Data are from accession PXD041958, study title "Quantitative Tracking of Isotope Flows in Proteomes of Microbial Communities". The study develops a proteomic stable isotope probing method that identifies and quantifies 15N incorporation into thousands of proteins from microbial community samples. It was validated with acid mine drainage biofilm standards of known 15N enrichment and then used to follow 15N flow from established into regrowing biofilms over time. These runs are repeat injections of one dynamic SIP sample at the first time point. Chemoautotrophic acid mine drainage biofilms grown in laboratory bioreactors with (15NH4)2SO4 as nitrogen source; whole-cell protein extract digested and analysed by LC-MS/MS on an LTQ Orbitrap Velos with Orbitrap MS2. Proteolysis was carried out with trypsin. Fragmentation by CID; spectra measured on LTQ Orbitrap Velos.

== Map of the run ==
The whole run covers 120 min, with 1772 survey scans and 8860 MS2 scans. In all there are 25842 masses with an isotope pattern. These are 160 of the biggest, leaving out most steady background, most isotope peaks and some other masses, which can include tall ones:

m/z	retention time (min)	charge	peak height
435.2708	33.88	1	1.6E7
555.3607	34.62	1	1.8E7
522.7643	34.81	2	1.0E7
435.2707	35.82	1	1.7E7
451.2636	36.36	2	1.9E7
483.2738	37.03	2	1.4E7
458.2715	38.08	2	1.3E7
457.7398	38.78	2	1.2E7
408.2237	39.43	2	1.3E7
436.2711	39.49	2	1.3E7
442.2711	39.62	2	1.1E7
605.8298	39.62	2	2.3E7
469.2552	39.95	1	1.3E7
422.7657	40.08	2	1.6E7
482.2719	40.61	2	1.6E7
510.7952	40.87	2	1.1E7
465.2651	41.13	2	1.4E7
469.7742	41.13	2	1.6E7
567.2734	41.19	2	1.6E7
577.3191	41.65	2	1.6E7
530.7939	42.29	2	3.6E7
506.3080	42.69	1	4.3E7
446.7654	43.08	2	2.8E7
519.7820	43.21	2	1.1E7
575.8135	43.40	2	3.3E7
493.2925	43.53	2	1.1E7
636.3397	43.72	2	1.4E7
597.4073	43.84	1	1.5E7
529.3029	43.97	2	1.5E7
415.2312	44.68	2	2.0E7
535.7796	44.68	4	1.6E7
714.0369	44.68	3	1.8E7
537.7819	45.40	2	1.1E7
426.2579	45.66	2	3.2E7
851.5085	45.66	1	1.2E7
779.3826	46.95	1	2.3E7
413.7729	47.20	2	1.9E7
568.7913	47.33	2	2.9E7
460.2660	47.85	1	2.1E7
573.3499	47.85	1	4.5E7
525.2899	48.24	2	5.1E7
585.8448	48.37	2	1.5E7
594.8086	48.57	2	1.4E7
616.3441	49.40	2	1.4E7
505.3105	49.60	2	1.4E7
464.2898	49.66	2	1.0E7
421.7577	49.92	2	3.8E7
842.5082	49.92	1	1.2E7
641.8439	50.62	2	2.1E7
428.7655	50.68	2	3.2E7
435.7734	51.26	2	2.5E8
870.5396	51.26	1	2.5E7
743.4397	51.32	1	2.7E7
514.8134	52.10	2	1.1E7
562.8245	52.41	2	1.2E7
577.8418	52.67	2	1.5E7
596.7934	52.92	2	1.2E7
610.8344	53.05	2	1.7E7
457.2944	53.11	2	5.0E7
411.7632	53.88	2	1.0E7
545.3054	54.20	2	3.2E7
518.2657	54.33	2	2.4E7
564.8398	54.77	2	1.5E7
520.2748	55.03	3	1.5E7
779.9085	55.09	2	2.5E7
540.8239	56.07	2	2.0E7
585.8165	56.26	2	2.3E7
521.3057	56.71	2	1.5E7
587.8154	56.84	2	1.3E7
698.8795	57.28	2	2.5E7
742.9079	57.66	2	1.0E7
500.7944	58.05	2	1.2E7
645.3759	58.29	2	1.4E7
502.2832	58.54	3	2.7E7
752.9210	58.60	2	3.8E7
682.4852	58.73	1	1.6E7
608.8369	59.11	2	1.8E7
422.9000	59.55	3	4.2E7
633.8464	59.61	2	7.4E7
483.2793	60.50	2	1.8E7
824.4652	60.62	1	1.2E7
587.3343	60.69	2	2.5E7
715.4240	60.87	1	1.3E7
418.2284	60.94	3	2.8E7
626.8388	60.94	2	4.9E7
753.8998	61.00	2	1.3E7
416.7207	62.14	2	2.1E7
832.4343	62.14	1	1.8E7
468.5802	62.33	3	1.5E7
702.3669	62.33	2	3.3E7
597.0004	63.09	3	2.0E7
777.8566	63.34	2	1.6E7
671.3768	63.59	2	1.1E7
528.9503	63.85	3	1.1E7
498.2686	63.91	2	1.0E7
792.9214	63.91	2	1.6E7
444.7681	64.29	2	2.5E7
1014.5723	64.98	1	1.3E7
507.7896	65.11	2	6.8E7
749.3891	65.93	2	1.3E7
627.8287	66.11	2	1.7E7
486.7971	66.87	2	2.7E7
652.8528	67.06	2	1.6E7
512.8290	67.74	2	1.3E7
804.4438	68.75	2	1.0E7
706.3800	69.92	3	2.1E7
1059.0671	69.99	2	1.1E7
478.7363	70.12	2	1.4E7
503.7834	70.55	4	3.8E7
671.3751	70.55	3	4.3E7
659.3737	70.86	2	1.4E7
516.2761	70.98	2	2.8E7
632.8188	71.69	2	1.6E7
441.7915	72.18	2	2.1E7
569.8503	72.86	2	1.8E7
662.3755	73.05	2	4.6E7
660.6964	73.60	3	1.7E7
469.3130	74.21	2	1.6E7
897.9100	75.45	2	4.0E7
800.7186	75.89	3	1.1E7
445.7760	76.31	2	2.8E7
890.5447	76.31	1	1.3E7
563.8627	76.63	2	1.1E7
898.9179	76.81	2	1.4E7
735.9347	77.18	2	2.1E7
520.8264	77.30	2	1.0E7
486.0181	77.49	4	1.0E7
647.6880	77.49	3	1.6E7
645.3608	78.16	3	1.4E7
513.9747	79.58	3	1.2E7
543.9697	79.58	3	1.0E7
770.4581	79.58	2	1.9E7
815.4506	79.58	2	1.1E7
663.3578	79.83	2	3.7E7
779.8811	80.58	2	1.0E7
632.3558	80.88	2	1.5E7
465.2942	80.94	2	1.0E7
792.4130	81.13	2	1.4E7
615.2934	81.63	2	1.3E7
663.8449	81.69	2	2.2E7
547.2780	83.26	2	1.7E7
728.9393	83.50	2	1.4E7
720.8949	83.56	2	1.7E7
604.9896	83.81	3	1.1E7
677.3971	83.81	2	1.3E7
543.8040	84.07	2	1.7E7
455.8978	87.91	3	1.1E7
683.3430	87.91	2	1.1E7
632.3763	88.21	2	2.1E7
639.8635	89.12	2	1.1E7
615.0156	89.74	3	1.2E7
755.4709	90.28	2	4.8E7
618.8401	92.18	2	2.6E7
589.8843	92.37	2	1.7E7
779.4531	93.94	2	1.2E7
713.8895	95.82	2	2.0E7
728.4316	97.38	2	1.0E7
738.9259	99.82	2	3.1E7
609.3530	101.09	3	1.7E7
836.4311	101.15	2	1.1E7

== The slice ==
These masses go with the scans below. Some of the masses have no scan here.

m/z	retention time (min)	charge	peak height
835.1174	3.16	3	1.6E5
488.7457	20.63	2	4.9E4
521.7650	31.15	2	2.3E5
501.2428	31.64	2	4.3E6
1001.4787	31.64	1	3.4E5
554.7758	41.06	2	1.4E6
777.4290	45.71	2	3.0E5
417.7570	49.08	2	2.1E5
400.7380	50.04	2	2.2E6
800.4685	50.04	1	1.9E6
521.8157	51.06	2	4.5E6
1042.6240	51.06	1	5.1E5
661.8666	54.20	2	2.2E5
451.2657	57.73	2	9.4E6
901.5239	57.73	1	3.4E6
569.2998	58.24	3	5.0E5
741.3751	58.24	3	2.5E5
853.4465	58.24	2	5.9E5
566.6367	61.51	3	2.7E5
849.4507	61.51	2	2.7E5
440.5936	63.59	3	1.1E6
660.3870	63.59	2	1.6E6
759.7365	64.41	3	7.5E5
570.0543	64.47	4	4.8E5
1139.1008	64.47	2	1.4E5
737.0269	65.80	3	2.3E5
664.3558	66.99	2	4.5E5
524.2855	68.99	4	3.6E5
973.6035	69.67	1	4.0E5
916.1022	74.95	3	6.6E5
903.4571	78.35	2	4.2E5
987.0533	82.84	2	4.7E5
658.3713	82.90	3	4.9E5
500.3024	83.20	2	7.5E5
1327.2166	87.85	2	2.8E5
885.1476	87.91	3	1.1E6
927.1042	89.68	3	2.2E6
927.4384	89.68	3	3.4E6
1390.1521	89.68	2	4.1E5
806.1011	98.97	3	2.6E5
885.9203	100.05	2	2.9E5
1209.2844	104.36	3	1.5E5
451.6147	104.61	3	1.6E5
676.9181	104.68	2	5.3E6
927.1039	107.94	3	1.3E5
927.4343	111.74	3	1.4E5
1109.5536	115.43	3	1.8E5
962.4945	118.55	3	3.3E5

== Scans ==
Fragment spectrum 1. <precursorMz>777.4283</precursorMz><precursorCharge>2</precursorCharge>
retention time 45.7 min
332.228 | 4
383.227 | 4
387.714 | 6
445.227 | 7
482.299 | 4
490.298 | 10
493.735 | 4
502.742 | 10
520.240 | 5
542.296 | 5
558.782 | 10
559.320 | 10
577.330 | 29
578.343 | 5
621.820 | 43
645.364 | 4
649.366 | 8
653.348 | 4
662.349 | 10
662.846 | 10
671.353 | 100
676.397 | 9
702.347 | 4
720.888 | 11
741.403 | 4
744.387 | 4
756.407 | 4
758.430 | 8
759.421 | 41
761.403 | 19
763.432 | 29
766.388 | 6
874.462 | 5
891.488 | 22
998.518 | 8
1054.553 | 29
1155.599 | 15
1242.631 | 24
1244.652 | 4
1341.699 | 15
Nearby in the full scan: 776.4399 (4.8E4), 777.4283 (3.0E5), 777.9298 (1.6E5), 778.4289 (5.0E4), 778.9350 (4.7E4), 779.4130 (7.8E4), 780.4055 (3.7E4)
Peptide: IVVSTYQSVSGTGKK
Match probability: 0.99
What each peak is:
332.23	y3
482.30	b5-H2O
490.30	y5
559.32	y6-H2O
577.33	y6
621.82	y12^2
645.36	b6-H2O
662.35	y13-H2O^2
662.85	y13-NH3^2
671.35	y13^2
676.40	y7
720.89	y14^2
763.43	y8
874.46	y9-NH3
891.49	y9
1054.55	y10
1155.60	y11
1242.63	y12
1341.70	y13

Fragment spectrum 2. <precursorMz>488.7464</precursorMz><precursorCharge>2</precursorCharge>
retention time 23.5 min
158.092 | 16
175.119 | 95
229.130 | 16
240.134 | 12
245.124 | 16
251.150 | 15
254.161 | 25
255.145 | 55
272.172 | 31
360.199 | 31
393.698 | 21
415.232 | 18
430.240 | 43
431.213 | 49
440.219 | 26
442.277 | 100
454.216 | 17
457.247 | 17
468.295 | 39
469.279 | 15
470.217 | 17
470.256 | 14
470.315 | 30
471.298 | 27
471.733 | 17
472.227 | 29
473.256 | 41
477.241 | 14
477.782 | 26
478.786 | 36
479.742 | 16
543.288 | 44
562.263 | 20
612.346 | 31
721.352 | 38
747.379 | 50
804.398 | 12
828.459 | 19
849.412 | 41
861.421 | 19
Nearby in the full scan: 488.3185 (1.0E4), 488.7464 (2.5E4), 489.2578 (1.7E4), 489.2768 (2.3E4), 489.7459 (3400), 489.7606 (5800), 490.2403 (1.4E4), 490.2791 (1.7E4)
Peptide: FREEGKGGP
Match probability: 0.95
What each peak is:
393.70	b7-H2O^2
415.23	y5
431.21	b8^2
479.74	precursor-H2O^2
562.26	b4
747.38	b6
804.40	b7
861.42	b8

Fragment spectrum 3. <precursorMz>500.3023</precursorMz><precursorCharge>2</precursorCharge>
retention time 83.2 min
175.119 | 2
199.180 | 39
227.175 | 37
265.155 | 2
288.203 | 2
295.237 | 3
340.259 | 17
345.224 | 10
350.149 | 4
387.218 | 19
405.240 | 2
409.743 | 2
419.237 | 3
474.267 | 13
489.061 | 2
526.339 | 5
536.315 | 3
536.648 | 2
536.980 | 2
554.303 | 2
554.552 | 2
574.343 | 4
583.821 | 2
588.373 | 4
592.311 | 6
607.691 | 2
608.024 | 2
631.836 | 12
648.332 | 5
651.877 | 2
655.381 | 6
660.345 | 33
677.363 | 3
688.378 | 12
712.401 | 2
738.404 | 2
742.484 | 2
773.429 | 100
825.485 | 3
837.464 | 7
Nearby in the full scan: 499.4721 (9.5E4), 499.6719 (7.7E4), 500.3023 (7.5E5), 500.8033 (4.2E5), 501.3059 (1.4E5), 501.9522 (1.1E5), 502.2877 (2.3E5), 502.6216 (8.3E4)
Peptide: LILWEGIR
Match probability: 0.99
What each peak is:
175.12	y1
199.18	a2
227.18	b2
288.20	y2
340.26	b3
345.22	y3
387.22	y6^2
474.27	y4
526.34	b4
655.38	b5
660.35	y5
712.40	b6
773.43	y6
825.49	b7

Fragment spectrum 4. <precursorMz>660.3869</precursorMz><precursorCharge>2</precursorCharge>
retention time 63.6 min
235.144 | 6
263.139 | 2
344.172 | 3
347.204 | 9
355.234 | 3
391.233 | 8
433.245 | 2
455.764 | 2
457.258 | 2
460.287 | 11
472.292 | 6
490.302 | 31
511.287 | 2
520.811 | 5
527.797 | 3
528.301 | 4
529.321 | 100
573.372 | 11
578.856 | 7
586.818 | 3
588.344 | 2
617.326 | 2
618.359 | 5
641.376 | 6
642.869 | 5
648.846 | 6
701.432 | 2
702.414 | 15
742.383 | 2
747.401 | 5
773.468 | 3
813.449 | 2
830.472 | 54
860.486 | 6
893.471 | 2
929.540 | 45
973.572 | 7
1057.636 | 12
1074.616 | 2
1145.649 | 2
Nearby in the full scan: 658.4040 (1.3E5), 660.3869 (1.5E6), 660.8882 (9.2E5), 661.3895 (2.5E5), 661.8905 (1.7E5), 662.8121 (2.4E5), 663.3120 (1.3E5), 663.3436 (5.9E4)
Peptide: YVKVQEILTAR
Match probability: 0.99
What each peak is:
235.14	a2
263.14	b2
347.20	y3
391.23	b3
460.29	y4
472.29	b4-H2O
490.30	b4
520.81	y9-NH3^2
529.32	y9^2
573.37	y5
578.86	y10^2
618.36	b5
702.41	y6
747.40	b6
813.45	y7-NH3
830.47	y7
860.49	b7
929.54	y8
973.57	b8
1057.64	y9
1074.62	b9
1145.65	b10

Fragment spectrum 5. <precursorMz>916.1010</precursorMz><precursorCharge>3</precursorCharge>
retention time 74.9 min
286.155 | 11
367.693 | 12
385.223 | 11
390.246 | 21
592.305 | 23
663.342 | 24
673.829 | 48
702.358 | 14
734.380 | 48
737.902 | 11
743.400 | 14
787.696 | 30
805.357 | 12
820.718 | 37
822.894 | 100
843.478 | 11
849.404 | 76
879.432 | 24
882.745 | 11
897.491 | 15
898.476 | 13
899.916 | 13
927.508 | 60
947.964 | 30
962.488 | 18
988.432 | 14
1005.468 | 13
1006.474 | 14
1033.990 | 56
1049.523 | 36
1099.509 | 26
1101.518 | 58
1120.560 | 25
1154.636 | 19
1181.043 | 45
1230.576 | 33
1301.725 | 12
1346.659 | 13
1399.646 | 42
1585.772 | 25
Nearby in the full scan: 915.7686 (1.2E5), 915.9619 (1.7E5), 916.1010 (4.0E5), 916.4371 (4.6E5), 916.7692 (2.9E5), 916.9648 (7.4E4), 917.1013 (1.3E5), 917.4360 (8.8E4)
Peptide: VWVYMGDHLPSNPEASLDAASDKSR at M+1
Match probability: 0.99
What each peak is:
286.16	b2
367.69	y7^2
385.22	b3
390.25	y3
592.31	y5
663.34	y6
673.83	y13^2
734.38	y7
787.70	y22^3
820.72	y23^3
822.89	y16^2
849.40	y8
879.43	y17^2
882.75	y24^3
947.96	y18^2
962.49	y9
988.43	b8
1033.99	y20^2
1049.52	y10
1099.51	y21^2
1101.52	b9
1120.56	y11
1181.04	y22^2
1230.58	y23^2
1346.66	y13
1399.65	b12

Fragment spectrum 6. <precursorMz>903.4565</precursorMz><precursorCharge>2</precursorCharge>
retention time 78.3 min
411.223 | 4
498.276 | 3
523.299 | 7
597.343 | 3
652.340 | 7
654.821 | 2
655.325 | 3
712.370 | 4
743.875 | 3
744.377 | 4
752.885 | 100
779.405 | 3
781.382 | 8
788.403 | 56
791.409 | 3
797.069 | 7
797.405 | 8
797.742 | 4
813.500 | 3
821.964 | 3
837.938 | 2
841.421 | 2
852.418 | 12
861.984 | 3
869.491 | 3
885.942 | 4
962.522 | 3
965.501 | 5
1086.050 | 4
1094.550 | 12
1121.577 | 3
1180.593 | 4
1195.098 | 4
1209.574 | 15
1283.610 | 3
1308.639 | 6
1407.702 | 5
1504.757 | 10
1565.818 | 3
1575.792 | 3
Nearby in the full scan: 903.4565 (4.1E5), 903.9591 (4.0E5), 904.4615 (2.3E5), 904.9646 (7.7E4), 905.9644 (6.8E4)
Peptide: MVAPVVDELAEEYKGR
Match probability: 0.99
What each peak is:
411.22	int PVVD
498.28	b5
523.30	y4
597.34	b6
652.34	y5
654.82	y11^2
655.33	y11^2 isotope
712.37	b7
743.88	y13-H2O^2
744.38	y13-NH3^2
752.89	y13^2
779.41	y14-H2O^2
781.38	y6
788.40	y14^2
837.94	y15^2
841.42	b8
852.42	y7
965.50	y8
1094.55	y9
1209.57	y10
1283.61	b12
1308.64	y11
1407.70	y12
1504.76	y13
1575.79	y14

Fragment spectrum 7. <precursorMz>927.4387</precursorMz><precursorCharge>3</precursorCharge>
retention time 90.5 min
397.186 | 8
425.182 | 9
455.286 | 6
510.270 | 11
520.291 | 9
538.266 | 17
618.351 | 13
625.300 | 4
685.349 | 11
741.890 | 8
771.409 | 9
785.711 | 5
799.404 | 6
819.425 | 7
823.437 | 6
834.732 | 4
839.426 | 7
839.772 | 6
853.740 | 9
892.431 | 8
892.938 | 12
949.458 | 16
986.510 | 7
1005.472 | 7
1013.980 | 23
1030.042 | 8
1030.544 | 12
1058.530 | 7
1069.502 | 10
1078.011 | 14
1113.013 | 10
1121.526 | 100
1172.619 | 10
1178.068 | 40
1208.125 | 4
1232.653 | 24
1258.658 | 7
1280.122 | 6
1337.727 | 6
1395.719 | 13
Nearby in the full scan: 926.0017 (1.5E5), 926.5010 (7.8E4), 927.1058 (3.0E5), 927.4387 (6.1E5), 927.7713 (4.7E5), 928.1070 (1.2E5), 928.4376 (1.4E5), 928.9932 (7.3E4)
Peptide: GYGFISQENGEDIFVHYSAIGGSGFK at M+1
Match probability: 0.90
What each peak is:
397.19	a4
425.18	b4
510.27	a5
538.27	b5
625.30	b6
685.35	y13^2
741.89	y14^2
799.40	y15^2
823.44	y9
834.73	y23^3
853.74	y24^3
892.43	y17^2
892.94	y17^2 isotope
949.46	y18^2
1005.47	y19-NH3^2
1013.98	y19^2
1069.50	y20-NH3^2
1078.01	y20^2
1113.01	y21-NH3^2
1121.53	y21^2
1178.07	y22^2
1280.12	y24^2

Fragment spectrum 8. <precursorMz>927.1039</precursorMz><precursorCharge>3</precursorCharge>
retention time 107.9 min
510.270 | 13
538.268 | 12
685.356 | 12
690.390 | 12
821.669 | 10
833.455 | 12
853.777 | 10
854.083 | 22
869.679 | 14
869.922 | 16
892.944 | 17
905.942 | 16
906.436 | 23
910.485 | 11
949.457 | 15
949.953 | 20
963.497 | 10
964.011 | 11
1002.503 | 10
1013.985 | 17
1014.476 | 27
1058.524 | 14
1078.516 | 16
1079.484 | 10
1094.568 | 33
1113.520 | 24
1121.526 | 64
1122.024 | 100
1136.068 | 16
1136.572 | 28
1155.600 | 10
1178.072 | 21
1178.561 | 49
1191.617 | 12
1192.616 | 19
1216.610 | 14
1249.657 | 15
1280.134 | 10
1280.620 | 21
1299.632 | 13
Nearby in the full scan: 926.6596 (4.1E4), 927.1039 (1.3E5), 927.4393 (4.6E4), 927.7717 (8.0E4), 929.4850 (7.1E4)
Peptide: GYGFISQENGEDIFVHYSAIGGSGFK
Match probability: 0.60
What each peak is:
510.27	a5
538.27	b5
685.36	y13^2
949.46	y18^2
949.95	y18^2 isotope
1013.99	y19^2
1121.53	y21^2
1122.02	y21^2 isotope
1178.07	y22^2
1280.13	y24^2

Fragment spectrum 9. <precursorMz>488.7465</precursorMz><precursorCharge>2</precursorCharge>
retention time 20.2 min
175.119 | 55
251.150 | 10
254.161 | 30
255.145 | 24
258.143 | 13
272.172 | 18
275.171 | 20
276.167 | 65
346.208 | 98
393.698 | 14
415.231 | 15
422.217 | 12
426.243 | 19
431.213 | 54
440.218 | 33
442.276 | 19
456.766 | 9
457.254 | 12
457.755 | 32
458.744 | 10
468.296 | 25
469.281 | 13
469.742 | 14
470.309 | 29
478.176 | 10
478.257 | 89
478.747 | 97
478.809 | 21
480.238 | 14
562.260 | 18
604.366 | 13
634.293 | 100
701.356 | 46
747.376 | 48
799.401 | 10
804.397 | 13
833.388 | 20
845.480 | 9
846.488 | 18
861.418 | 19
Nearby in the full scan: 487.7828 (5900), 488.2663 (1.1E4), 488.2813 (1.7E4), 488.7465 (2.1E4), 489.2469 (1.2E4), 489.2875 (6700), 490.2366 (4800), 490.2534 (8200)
Same precursor as scan 2, but 3 min earlier. Shared peaks include scan 2's b4, b6, b7, b8, b8^2 and y5.
Peptide: FREEGKGGP
Match probability: 0.99
What each peak is:
393.70	b7-H2O^2
415.23	y5
431.21	b8^2
562.26	b4
747.38	b6
804.40	b7
861.42	b8

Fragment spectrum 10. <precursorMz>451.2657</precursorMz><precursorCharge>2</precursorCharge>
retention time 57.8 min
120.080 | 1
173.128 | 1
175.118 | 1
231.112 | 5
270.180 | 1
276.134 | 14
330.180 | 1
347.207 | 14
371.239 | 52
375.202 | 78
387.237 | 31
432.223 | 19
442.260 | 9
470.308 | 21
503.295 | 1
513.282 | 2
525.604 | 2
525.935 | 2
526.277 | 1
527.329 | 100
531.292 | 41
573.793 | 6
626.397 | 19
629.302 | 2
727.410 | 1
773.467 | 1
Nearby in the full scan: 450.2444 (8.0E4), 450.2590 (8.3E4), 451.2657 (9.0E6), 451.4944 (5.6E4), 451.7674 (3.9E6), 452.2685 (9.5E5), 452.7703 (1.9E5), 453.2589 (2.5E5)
Peptide: GAFVGVPVR
Match probability: 0.99
What each peak is:
120.08	imm F
175.12	y1
276.13	b3
347.21	a4
371.24	y3
375.20	b4
387.24	y7^2
432.22	b5
442.26	precursor-H2O^2
470.31	y4
503.30	a6
513.28	b6-H2O
527.33	y5
531.29	b6
626.40	y6
727.41	b8
773.47	y7

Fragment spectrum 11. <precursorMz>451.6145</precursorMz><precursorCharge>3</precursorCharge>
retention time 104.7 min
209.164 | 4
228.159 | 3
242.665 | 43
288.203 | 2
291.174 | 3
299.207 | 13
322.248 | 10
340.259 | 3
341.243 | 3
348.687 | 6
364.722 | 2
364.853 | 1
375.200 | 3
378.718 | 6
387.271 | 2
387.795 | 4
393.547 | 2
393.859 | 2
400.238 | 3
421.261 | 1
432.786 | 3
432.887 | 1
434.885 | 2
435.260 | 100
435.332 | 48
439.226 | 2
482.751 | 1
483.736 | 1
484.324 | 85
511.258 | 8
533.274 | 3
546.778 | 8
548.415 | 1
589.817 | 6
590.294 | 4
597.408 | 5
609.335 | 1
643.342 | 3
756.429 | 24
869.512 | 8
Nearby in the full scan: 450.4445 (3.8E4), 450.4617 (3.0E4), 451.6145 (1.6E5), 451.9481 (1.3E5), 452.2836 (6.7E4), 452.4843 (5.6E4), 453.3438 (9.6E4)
Peptide: FLDIPGIIPVLR
Match probability: 0.99
What each peak is:
242.67	y4^2
288.20	y2
299.21	y5^2
387.27	y3
432.79	y8^2
484.32	y4
597.41	y5
643.34	b6
756.43	b7
869.51	b8

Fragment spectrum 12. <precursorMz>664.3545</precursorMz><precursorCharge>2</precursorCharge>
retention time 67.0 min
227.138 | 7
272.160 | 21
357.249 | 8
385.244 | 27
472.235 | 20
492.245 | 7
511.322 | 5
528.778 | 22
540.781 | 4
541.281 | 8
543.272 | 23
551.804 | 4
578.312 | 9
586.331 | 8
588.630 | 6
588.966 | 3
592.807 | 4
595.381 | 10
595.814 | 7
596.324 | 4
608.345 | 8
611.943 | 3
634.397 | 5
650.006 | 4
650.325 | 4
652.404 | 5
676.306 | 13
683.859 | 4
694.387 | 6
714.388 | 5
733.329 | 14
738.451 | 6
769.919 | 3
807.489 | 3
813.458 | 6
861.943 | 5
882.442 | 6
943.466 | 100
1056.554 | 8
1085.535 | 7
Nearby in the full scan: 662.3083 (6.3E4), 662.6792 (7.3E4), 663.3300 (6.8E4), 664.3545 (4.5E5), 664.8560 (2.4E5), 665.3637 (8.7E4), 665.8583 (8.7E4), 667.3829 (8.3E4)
Peptide: TAVLPLGPGMSER
Match probability: 0.90
What each peak is:
272.16	b3
357.25	a4
385.24	b4
472.24	y9^2
528.78	y10^2
578.31	y11^2
595.38	b6
634.40	b7-H2O
652.40	b7
676.31	y6
733.33	y7
943.47	y9
1056.55	y10

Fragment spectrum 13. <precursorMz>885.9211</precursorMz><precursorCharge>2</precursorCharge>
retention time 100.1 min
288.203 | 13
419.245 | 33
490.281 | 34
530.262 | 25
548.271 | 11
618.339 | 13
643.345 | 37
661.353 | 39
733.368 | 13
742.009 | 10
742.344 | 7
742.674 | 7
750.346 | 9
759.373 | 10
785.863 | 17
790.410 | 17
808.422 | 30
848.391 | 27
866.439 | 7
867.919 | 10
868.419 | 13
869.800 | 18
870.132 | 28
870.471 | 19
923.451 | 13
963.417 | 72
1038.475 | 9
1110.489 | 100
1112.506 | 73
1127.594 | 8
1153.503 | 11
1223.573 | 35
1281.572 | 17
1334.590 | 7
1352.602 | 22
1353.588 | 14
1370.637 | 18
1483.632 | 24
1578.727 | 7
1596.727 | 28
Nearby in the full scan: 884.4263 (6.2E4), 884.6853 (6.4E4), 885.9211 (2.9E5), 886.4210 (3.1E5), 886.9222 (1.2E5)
Peptide: SLAEFLFDDDQAMIR
Match probability: 0.99
What each peak is:
288.20	y2
419.25	y3
490.28	y4
530.26	b5-H2O
548.27	b5
618.34	y5
643.35	b6-H2O
661.35	b6
733.37	y6
750.35	y12^2
785.86	y13^2
790.41	b7-H2O
808.42	b7
848.39	y7
923.45	b8
963.42	y8
1038.48	b9
1110.49	y9
1153.50	b10
1223.57	y10
1281.57	b11
1334.59	b12-H2O
1352.60	b12
1370.64	y11
1483.63	b13
1578.73	b14-H2O
1596.73	b14

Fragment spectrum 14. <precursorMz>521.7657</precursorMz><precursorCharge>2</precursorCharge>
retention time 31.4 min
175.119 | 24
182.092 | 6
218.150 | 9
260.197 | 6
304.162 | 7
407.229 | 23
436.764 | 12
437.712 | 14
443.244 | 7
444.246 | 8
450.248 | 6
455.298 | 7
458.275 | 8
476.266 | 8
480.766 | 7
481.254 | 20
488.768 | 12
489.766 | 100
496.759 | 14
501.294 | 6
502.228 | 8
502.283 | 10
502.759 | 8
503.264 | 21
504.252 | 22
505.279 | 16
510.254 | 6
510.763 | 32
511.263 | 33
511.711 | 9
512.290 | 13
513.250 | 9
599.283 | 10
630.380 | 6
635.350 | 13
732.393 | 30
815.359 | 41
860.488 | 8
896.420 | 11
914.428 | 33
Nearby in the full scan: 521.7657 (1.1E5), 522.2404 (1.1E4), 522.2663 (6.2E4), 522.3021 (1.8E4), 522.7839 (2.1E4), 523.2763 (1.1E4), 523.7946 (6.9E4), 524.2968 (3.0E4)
Peptide: KVSEM[+15.9949]GTFK
Match probability: 0.75
What each peak is:
444.25	b4
489.77	precursor-CH4SO^2
513.25	precursor-NH3^2
599.28	y5
815.36	y7
896.42	b8
914.43	y8

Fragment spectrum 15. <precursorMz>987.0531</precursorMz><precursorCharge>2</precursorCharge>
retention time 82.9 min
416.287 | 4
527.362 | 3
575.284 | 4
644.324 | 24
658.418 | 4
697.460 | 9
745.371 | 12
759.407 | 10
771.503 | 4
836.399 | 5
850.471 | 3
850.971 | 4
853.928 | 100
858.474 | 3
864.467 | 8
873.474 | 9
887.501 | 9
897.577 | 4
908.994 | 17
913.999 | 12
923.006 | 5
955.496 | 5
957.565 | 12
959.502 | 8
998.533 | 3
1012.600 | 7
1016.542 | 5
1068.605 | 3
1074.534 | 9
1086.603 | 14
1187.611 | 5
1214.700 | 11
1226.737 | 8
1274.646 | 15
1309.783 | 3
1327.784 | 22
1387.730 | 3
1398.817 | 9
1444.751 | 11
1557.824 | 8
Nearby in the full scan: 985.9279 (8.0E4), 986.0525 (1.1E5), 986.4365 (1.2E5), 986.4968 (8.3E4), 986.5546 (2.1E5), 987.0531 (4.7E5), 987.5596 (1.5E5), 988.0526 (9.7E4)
Peptide: KVTMDALKEGEILEGIVK
Match probability: 0.99
What each peak is:
416.29	y4
575.28	b5
658.42	y6
759.41	b7
771.50	y7
864.47	b16^2
873.47	y16^2
887.50	b8
914.00	b17^2
923.01	y17^2
957.57	y9
998.53	b9-H2O
1016.54	b9
1068.61	y10-H2O
1086.60	y10
1214.70	y11
1309.78	y12-H2O
1327.78	y12
1398.82	y13
1557.82	b14

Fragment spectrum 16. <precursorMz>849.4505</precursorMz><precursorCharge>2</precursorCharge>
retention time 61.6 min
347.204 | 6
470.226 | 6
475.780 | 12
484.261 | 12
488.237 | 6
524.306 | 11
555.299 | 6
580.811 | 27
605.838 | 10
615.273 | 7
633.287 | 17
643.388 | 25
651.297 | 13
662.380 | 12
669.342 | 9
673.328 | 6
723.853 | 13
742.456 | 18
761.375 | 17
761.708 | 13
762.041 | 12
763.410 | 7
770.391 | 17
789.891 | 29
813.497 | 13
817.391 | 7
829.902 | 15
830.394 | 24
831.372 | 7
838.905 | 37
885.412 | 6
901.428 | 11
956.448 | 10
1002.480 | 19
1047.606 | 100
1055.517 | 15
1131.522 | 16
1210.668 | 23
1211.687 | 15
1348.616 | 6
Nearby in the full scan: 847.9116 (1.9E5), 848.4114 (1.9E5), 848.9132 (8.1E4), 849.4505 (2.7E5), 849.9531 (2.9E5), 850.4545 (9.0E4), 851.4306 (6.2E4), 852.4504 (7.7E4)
Peptide: ATSN[+0.9840]IYPHAVGQVALR
Match probability: 0.98
What each peak is:
470.23	b5-H2O
475.78	y9^2
488.24	b5
524.31	y10^2
605.84	y11^2
633.29	b6-H2O
643.39	y6
651.30	b6
662.38	y12^2
742.46	y7
763.41	y14^2
813.50	y8
885.41	b8
956.45	b9
1047.61	y10
1055.52	b10
1210.67	y11

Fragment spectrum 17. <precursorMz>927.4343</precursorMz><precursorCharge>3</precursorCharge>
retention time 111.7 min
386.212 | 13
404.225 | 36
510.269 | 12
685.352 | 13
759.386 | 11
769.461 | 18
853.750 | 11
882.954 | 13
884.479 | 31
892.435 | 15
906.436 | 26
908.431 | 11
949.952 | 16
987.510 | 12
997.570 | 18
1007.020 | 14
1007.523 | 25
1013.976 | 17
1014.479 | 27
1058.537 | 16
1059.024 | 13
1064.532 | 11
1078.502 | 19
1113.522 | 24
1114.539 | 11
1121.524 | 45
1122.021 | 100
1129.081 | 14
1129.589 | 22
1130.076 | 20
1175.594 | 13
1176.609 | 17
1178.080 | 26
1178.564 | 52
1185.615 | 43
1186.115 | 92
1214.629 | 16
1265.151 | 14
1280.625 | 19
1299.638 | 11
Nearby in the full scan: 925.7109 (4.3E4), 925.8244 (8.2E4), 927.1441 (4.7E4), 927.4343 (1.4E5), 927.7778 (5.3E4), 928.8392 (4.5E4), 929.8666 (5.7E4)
Peptide: GYGFISQEN[+0.9840]GEDIFVHYSAIGGSGFK
Match probability: 0.85
What each peak is:
685.35	y13^2
892.44	y17^2
908.43	y25^3
949.95	y18^2
1014.48	y19^2
1078.50	y20^2
1113.52	y21-NH3^2
1122.02	y21^2
1178.56	y22^2
1280.63	y24^2

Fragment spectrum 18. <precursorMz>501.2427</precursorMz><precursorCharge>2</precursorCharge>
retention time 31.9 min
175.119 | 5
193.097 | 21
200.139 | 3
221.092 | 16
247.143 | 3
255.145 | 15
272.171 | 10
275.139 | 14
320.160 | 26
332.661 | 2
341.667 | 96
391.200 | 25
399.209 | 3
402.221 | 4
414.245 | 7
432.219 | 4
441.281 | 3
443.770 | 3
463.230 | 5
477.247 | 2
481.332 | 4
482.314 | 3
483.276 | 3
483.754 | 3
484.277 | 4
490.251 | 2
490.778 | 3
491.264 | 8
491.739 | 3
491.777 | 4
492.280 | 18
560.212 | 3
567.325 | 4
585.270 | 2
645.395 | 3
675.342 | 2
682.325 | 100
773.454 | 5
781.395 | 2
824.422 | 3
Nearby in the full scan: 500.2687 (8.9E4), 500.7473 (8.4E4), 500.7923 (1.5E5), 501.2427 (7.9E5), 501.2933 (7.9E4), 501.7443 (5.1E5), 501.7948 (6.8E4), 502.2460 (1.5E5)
Peptide: GYVPADHSR
Match probability: 0.99
What each peak is:
175.12	y1
193.10	a2
221.09	b2
320.16	b3
332.66	y6-H2O^2
341.67	y6^2
391.20	y7^2
399.21	y3
585.27	y5
682.33	y6
781.40	y7

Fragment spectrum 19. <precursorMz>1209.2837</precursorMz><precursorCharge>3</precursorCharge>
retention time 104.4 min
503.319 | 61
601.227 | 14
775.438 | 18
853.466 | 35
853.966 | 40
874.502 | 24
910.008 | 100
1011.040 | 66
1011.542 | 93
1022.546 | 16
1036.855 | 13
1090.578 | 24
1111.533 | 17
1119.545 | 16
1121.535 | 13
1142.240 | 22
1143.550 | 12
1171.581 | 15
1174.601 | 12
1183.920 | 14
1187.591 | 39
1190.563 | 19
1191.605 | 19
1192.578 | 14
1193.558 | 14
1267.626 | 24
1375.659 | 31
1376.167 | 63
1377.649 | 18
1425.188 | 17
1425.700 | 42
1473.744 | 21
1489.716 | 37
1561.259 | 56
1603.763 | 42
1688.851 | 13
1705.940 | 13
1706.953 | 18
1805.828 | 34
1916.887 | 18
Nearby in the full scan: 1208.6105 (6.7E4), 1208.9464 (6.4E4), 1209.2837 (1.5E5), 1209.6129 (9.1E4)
Peptide: LSLGFKQ[+0.9840]VSEDPWDSDIPSRFPVGSFLDGVVTK at M+2
Match probability: 0.90
What each peak is:
503.32	y5
601.23	int PWDSD
775.44	b7
853.47	y16^2
853.97	y16^2 isotope
874.50	b8
910.01	y17^2
1011.04	y19^2
1011.54	y19^2 isotope
1022.55	y10
1090.58	b10
1121.54	b20-NH3^2
1187.59	b11-H2O
1267.63	y23^2
1375.66	y25^2
1376.17	y25^2 isotope
1425.19	y26^2
1425.70	y26^2 isotope
1489.72	y27^2
1561.26	b28^2
1603.76	b14
1688.85	b31^2
1705.94	y16
1706.95	y16 isotope
1805.83	b16

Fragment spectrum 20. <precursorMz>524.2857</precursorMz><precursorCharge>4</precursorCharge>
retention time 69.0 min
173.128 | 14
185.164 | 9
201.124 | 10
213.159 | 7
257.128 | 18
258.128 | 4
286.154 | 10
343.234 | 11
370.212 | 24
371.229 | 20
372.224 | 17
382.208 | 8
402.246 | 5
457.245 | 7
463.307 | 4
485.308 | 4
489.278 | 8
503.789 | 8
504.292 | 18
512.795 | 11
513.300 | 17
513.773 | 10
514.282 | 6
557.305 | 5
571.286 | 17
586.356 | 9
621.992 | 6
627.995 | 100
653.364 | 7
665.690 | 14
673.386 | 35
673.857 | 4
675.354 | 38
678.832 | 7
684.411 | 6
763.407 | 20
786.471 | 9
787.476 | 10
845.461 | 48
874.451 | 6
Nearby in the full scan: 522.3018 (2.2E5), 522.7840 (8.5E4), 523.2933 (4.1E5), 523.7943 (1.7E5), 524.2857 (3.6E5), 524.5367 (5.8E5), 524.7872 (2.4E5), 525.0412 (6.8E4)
Peptide: none found

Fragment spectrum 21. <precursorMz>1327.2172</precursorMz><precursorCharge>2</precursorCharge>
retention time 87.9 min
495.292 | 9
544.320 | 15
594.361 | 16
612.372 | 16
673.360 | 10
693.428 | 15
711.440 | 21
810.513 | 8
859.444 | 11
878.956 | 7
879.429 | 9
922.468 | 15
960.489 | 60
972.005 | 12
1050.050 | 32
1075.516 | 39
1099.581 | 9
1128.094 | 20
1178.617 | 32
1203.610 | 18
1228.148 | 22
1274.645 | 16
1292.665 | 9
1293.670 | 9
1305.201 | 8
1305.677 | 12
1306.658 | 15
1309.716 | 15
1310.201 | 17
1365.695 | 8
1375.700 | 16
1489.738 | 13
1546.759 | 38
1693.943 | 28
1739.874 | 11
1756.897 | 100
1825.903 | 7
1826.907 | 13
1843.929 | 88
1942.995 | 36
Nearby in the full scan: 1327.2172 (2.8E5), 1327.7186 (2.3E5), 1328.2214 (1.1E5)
Peptide: VVVTGVGVVSPLGNTAKDTWEAAVAGR
Match probability: 0.99
What each peak is:
544.32	y6
594.36	b7-H2O
612.37	b7
673.36	y7
693.43	b8-H2O
711.44	b8
810.51	b9
859.44	y8
878.96	y17^2
922.47	y18^2
960.49	y9
972.01	y19^2
1050.05	y21^2
1075.52	y10
1099.58	y22^2
1128.09	y23^2
1178.62	y24^2
1203.61	y11
1228.15	y25^2
1274.65	y12
1375.70	y13
1489.74	y14
1546.76	y15
1693.94	b18
1739.87	y17-NH3
1756.90	y17
1825.90	y18-H2O
1826.91	y18-NH3
1843.93	y18
1943.00	y19

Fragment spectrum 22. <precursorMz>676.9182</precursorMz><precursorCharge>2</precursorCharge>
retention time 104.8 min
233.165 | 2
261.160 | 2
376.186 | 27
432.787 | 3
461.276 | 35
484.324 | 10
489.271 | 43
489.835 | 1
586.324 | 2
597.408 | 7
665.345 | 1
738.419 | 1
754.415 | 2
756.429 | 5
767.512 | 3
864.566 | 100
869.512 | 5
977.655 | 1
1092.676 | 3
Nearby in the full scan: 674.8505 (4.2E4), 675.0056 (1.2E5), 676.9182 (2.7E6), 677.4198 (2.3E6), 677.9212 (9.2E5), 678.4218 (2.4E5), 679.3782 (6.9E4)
Same neutral mass as scan 11, in a different charge state and at about the same time. Shared peaks include scan 11's b7, b8, y4, y5 and y8^2.
Peptide: FLDIPGIIPVLR
Match probability: 0.99
What each peak is:
233.17	a2
261.16	b2
376.19	b3
432.79	y8^2
461.28	a4
484.32	y4
489.27	b4
586.32	b5
597.41	y5
738.42	b7-H2O
756.43	b7
767.51	y7
864.57	y8
869.51	b8
977.66	y9
1092.68	y10

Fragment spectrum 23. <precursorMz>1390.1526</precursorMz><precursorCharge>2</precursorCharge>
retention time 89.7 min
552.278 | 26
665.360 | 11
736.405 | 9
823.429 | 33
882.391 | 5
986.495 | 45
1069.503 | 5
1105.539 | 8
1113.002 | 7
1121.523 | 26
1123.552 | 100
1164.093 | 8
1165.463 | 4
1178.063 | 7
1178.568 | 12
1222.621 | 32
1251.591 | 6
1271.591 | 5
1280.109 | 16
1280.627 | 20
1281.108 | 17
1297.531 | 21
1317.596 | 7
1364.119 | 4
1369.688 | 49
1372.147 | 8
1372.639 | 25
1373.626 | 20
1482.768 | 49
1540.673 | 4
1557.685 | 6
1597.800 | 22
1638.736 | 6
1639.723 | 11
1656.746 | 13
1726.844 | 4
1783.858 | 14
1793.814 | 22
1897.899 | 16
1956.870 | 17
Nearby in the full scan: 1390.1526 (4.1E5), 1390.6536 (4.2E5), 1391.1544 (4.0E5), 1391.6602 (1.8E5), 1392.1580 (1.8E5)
Against scan 17, the neutral mass is about 0.99 Da lighter. Moved by the same mass, divided by the ion's charge: that scan's y21^2 to 1121.52, y22^2 to 1178.06, y24^2 to 1280.11.
Peptide: GYGFISQENGEDIFVHYSAIGGSGFK
Match probability: 0.99
What each peak is:
552.28	y6
665.36	y7
736.41	y8
823.43	y9
882.39	b8
986.50	y10
1069.50	y20-NH3^2
1105.54	y11-H2O
1113.00	y21-NH3^2
1121.52	y21^2
1123.55	y11
1178.06	y22^2
1178.57	y22^2 isotope
1222.62	y12
1251.59	y23^2
1271.59	y24-NH3^2
1280.11	y24^2
1297.53	b12
1369.69	y13
1482.77	y14
1557.69	b14
1597.80	y15
1638.74	b15-H2O
1639.72	b15-NH3
1656.75	b15
1726.84	y16
1783.86	y17
1793.81	b16
1897.90	y18
1956.87	b17

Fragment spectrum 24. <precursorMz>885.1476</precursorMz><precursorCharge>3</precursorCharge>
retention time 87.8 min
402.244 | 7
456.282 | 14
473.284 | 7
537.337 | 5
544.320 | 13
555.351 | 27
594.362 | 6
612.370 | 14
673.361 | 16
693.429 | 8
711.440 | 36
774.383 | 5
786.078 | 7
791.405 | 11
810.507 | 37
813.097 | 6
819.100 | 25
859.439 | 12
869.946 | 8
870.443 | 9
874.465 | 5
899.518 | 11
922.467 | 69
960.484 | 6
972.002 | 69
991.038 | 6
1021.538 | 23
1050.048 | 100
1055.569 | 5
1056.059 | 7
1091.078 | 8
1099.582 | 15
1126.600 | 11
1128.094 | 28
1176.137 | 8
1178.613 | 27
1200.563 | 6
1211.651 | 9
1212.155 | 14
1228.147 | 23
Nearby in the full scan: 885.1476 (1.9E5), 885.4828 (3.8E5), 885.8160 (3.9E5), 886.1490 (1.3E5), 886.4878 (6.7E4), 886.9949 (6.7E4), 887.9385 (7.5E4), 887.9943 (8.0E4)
The same neutral mass as scan 21, at another charge and at about the same time. Shared peaks include that scan's y9, y18^2, y19^2, y21^2, y22^2, y23^2, y24^2 and y25^2.
Peptide: VVVTGVGVVSPLGNTAKDTWEAAVAGR
Match probability: 0.99
What each peak is:
402.24	y4
456.28	b5
473.28	y5
537.34	b6-H2O
544.32	y6
555.35	b6
594.36	b7-H2O
612.37	b7
673.36	y7
693.43	b8-H2O
711.44	b8
786.08	y24^3
810.51	b9
819.10	y25^3
859.44	y8
869.95	y17-H2O^2
870.44	y17-NH3^2
922.47	y18^2
960.48	y9
972.00	y19^2
991.04	b20^2
1021.54	y20^2
1050.05	y21^2
1055.57	b21^2
1091.08	b22^2
1099.58	y22^2
1126.60	b23^2
1128.09	y23^2
1176.14	b24^2
1178.61	y24^2
1211.65	b25^2
1212.16	b25^2 isotope
1228.15	y25^2

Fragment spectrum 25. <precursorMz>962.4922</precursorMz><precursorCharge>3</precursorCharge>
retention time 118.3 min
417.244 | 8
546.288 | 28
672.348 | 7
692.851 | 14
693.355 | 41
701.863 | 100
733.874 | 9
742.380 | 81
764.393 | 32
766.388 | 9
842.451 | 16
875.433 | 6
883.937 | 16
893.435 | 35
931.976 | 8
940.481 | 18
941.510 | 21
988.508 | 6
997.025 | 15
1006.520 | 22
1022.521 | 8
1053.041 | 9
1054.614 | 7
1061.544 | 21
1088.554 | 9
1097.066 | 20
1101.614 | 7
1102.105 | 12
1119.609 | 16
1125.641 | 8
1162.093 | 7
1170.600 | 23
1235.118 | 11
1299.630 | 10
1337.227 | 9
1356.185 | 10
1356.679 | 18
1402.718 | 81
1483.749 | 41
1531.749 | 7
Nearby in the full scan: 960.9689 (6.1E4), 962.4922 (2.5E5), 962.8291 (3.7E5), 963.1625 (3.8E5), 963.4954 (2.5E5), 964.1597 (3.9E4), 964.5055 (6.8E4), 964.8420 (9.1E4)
Peptide: FDRGPVAVVLADNEPGELLEAFEELR
Match probability: 0.99
What each peak is:
417.24	y3
546.29	y4
672.35	b6
692.85	y12-H2O^2
693.36	y5
701.86	y12^2
733.87	b14-NH3^2
742.38	b14^2
764.39	y6
766.39	y13^2
842.45	b8
875.43	y7-H2O
883.94	b17^2
893.44	y7
931.98	b18-NH3^2
940.48	b18^2
941.51	b9
988.51	y8-H2O
997.03	b19^2
1006.52	y8
1022.52	y18^2
1053.04	b20-NH3^2
1054.61	b10
1061.54	b20^2
1088.55	b21-NH3^2
1097.07	b21^2
1119.61	y9
1125.64	b11
1162.09	b22-NH3^2
1170.60	b22^2
1235.12	b23^2
1299.63	b24^2
1356.19	b25^2
1356.68	b25^2 isotope
1402.72	y12
1483.75	b14
1531.75	y13

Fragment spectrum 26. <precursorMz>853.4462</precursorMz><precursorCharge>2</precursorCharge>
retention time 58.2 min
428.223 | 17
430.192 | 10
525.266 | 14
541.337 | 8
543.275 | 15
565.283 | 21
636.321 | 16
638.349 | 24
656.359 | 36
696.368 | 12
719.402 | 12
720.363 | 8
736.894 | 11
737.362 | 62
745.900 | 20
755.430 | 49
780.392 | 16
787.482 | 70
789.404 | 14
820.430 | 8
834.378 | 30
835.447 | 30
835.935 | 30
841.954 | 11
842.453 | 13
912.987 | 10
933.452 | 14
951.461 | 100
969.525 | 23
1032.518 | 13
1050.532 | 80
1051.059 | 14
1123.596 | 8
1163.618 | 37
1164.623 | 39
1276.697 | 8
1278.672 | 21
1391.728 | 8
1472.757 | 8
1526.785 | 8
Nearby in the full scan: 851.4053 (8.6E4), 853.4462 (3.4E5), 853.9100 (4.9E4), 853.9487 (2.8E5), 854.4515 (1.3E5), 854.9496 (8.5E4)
Peptide: SQVDLLVVDTAHGHSK
Match probability: 0.99
What each peak is:
428.22	y4
430.19	b4
525.27	b5-H2O
543.28	b5
565.28	y5
636.32	y6
638.35	b6-H2O
656.36	b6
696.37	y13^2
736.89	y14-H2O^2
737.36	y7
745.90	y14^2
755.43	b7
780.39	b15^2
834.38	y8-H2O
933.45	y9-H2O
951.46	y9
969.53	b9
1032.52	y10-H2O
1050.53	y10
1123.60	b11-H2O
1163.62	y11
1164.62	y11 isotope
1276.70	y12
1278.67	b12
1391.73	y13
1472.76	b14

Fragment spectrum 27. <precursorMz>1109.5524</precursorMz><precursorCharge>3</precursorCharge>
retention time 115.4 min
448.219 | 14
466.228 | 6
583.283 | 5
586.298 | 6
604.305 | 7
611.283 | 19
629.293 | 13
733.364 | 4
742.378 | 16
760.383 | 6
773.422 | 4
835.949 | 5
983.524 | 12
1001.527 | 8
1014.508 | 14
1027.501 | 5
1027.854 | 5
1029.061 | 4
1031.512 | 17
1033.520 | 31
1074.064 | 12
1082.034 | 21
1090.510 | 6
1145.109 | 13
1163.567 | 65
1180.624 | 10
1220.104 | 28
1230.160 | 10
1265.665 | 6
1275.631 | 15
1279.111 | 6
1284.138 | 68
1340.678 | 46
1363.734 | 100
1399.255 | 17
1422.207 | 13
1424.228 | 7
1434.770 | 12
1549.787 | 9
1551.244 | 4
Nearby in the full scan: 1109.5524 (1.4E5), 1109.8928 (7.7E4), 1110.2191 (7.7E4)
Peptide: EVGPTYIQIYTPCILEIGKQSMEGLQEMR
Match probability: 0.90
What each peak is:
466.23	b5-H2O
629.29	b6-H2O
733.36	y6
742.38	b7-H2O
760.38	b7
983.52	b9-H2O
1001.53	b9
1014.51	y26^3
1031.51	y18^2
1033.52	y27^3
1082.03	y19^2
1163.57	y20^2
1220.10	y21^2
1275.63	y22-NH3^2
1284.14	y22^2
1340.68	y23^2
1422.21	y24^2
1549.79	y27^2

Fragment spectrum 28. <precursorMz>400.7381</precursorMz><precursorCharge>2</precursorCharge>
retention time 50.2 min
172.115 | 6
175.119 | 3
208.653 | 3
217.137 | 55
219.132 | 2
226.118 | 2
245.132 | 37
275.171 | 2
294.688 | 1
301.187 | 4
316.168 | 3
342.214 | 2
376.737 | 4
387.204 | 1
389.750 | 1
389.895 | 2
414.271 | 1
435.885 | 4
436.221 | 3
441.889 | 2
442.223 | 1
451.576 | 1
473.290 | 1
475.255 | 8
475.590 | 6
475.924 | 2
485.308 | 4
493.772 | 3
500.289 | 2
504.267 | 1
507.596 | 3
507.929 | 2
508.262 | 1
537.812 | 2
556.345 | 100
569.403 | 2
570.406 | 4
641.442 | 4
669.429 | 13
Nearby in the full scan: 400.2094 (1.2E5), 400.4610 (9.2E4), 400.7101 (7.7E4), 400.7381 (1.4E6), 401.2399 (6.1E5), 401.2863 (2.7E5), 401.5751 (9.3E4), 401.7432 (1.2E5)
Peptide: MIAALGPK
Match probability: 0.99
What each peak is:
217.14	a2
245.13	b2
301.19	y3
316.17	b3
387.20	b4
414.27	y4
485.31	y5
500.29	b5
556.35	y6
669.43	y7

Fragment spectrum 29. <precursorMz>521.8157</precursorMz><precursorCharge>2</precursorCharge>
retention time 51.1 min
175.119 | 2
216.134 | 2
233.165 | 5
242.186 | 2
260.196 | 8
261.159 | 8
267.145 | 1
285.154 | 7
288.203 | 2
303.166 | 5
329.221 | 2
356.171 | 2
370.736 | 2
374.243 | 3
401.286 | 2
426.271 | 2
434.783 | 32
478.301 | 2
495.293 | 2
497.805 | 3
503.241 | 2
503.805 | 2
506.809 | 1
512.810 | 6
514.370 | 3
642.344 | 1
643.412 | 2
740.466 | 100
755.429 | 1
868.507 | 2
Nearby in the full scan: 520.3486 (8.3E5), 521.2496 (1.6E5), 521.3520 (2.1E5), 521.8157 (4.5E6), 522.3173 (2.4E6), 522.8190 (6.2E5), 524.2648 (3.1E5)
Peptide: SSKPELLLR
Match probability: 0.99
What each peak is:
175.12	y1
216.13	int SK
285.15	b3-H2O
288.20	y2
303.17	b3
370.74	y6^2
401.29	y3
426.27	y7-NH3^2
434.78	y7^2
478.30	y8^2
512.81	precursor-H2O^2
514.37	y4
642.34	b6
643.41	y5
740.47	y6
755.43	b7
868.51	b8

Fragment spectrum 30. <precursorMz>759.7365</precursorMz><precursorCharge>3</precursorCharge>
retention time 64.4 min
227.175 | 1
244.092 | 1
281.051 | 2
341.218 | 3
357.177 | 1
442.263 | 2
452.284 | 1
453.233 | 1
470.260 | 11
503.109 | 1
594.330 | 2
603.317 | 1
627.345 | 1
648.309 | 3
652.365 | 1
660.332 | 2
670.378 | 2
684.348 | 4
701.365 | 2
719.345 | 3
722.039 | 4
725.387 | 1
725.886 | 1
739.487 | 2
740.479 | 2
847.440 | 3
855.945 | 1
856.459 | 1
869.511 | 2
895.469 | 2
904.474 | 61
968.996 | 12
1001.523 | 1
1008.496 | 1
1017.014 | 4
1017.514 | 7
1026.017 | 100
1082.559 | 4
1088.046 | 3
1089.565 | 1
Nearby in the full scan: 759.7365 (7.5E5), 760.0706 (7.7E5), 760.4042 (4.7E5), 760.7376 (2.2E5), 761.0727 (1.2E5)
Peptide: IINEPTAASLAYGLDSKKEEK
Match probability: 0.90
What each peak is:
227.18	b2
244.09	int NE
341.22	b3
357.18	int INE
442.26	a4
453.23	b4-NH3
470.26	b4
684.35	y19^3
722.04	y20^3
725.39	y13-H2O^2
725.89	y13-H2O^2 isotope
847.44	y16-NH3^2
855.95	y16^2
895.47	y17-H2O^2
904.47	y17^2
969.00	y18^2
1001.52	b19^2
1017.01	y19-H2O^2
1017.51	y19-H2O^2 isotope
1026.02	y19^2
1082.56	y20^2

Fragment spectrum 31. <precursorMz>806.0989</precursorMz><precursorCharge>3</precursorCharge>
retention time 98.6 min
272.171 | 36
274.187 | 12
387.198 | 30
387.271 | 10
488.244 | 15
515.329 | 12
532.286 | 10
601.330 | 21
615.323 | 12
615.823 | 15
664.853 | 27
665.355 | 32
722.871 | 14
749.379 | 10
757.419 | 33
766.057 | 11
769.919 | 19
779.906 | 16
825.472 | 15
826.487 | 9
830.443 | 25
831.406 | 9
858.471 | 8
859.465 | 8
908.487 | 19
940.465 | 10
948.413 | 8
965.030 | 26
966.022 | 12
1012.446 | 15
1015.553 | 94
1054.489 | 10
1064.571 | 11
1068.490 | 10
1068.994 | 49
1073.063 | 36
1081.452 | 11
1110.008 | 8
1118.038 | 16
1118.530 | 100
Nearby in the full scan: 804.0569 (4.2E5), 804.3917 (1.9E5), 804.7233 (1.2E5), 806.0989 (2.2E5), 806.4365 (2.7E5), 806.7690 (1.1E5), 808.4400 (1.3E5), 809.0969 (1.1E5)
Peptide: AKVYLASPEVAAACAITGVITDPR
Match probability: 0.80
What each peak is:
272.17	y2
387.20	y3
488.24	y4
601.33	y5
757.42	y7
830.44	b17^2
858.47	y8
908.49	b19^2
965.03	b20^2
1015.55	b21^2
1073.06	b22^2

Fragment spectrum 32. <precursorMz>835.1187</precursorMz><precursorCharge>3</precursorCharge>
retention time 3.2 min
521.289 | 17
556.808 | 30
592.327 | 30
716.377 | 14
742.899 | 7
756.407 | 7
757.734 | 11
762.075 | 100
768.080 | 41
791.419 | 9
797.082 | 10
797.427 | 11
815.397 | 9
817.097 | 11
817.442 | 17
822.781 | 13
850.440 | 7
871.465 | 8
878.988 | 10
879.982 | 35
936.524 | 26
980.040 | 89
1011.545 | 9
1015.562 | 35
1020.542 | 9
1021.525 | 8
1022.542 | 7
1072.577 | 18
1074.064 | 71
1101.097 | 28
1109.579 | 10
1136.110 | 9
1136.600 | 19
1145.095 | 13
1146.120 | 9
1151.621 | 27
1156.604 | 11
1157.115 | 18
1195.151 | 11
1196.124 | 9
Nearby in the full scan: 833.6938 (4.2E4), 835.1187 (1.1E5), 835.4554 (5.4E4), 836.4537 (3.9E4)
Peptide: ISTGNASLDDILSLTIESVLERR at M+1
Match probability: 0.90
What each peak is:
768.08	y21^3
871.47	y7-NH3
879.98	y15^2
936.52	y16^2
980.04	y17^2
1015.56	y18^2
1072.58	y19^2
1101.10	y20^2
1151.62	y21^2
1195.15	y22^2

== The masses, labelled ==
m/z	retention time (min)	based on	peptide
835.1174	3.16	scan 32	ISTGNASLDDILSLTIESVLERR at M+1
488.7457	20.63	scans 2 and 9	FREEGKGGP
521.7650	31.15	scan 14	KVSEM[+15.9949]GTFK (uncertain)
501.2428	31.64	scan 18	GYVPADHSR
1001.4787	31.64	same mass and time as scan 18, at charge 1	GYVPADHSR
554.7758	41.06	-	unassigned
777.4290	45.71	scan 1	IVVSTYQSVSGTGKK
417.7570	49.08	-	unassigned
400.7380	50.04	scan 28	MIAALGPK
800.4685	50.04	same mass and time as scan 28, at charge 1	MIAALGPK
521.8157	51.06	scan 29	SSKPELLLR
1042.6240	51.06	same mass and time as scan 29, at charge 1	SSKPELLLR
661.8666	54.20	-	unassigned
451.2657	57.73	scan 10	GAFVGVPVR
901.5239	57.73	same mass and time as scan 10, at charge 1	GAFVGVPVR
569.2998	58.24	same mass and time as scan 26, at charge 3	SQVDLLVVDTAHGHSK
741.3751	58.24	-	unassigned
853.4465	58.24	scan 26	SQVDLLVVDTAHGHSK
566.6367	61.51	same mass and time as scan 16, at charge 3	ATSN[+0.9840]IYPHAVGQVALR
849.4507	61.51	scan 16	ATSN[+0.9840]IYPHAVGQVALR
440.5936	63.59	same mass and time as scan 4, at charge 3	YVKVQEILTAR
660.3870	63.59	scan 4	YVKVQEILTAR
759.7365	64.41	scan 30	IINEPTAASLAYGLDSKKEEK
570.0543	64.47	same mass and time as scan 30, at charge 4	IINEPTAASLAYGLDSKKEEK
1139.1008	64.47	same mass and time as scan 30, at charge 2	IINEPTAASLAYGLDSKKEEK
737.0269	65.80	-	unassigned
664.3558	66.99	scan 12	TAVLPLGPGMSER
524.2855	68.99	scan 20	unassigned
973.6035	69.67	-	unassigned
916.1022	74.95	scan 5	VWVYMGDHLPSNPEASLDAASDKSR at M+1
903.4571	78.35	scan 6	MVAPVVDELAEEYKGR
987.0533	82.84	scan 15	KVTMDALKEGEILEGIVK
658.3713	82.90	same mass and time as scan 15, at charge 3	KVTMDALKEGEILEGIVK
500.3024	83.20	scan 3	LILWEGIR
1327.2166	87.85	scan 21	VVVTGVGVVSPLGNTAKDTWEAAVAGR
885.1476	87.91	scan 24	VVVTGVGVVSPLGNTAKDTWEAAVAGR
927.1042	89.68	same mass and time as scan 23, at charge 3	GYGFISQENGEDIFVHYSAIGGSGFK
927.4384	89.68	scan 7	GYGFISQENGEDIFVHYSAIGGSGFK at M+1
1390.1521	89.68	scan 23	GYGFISQENGEDIFVHYSAIGGSGFK
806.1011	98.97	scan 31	AKVYLASPEVAAACAITGVITDPR (uncertain)
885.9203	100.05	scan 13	SLAEFLFDDDQAMIR
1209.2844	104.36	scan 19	LSLGFKQ[+0.9840]VSEDPWDSDIPSRFPVGSFLDGVVTK at M+2
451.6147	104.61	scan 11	FLDIPGIIPVLR
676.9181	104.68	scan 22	FLDIPGIIPVLR
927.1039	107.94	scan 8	GYGFISQENGEDIFVHYSAIGGSGFK (uncertain)
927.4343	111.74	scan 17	GYGFISQEN[+0.9840]GEDIFVHYSAIGGSGFK
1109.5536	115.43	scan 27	EVGPTYIQIYTPCILEIGKQSMEGLQEMR
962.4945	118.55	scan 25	FDRGPVAVVLADNEPGELLEAFEELR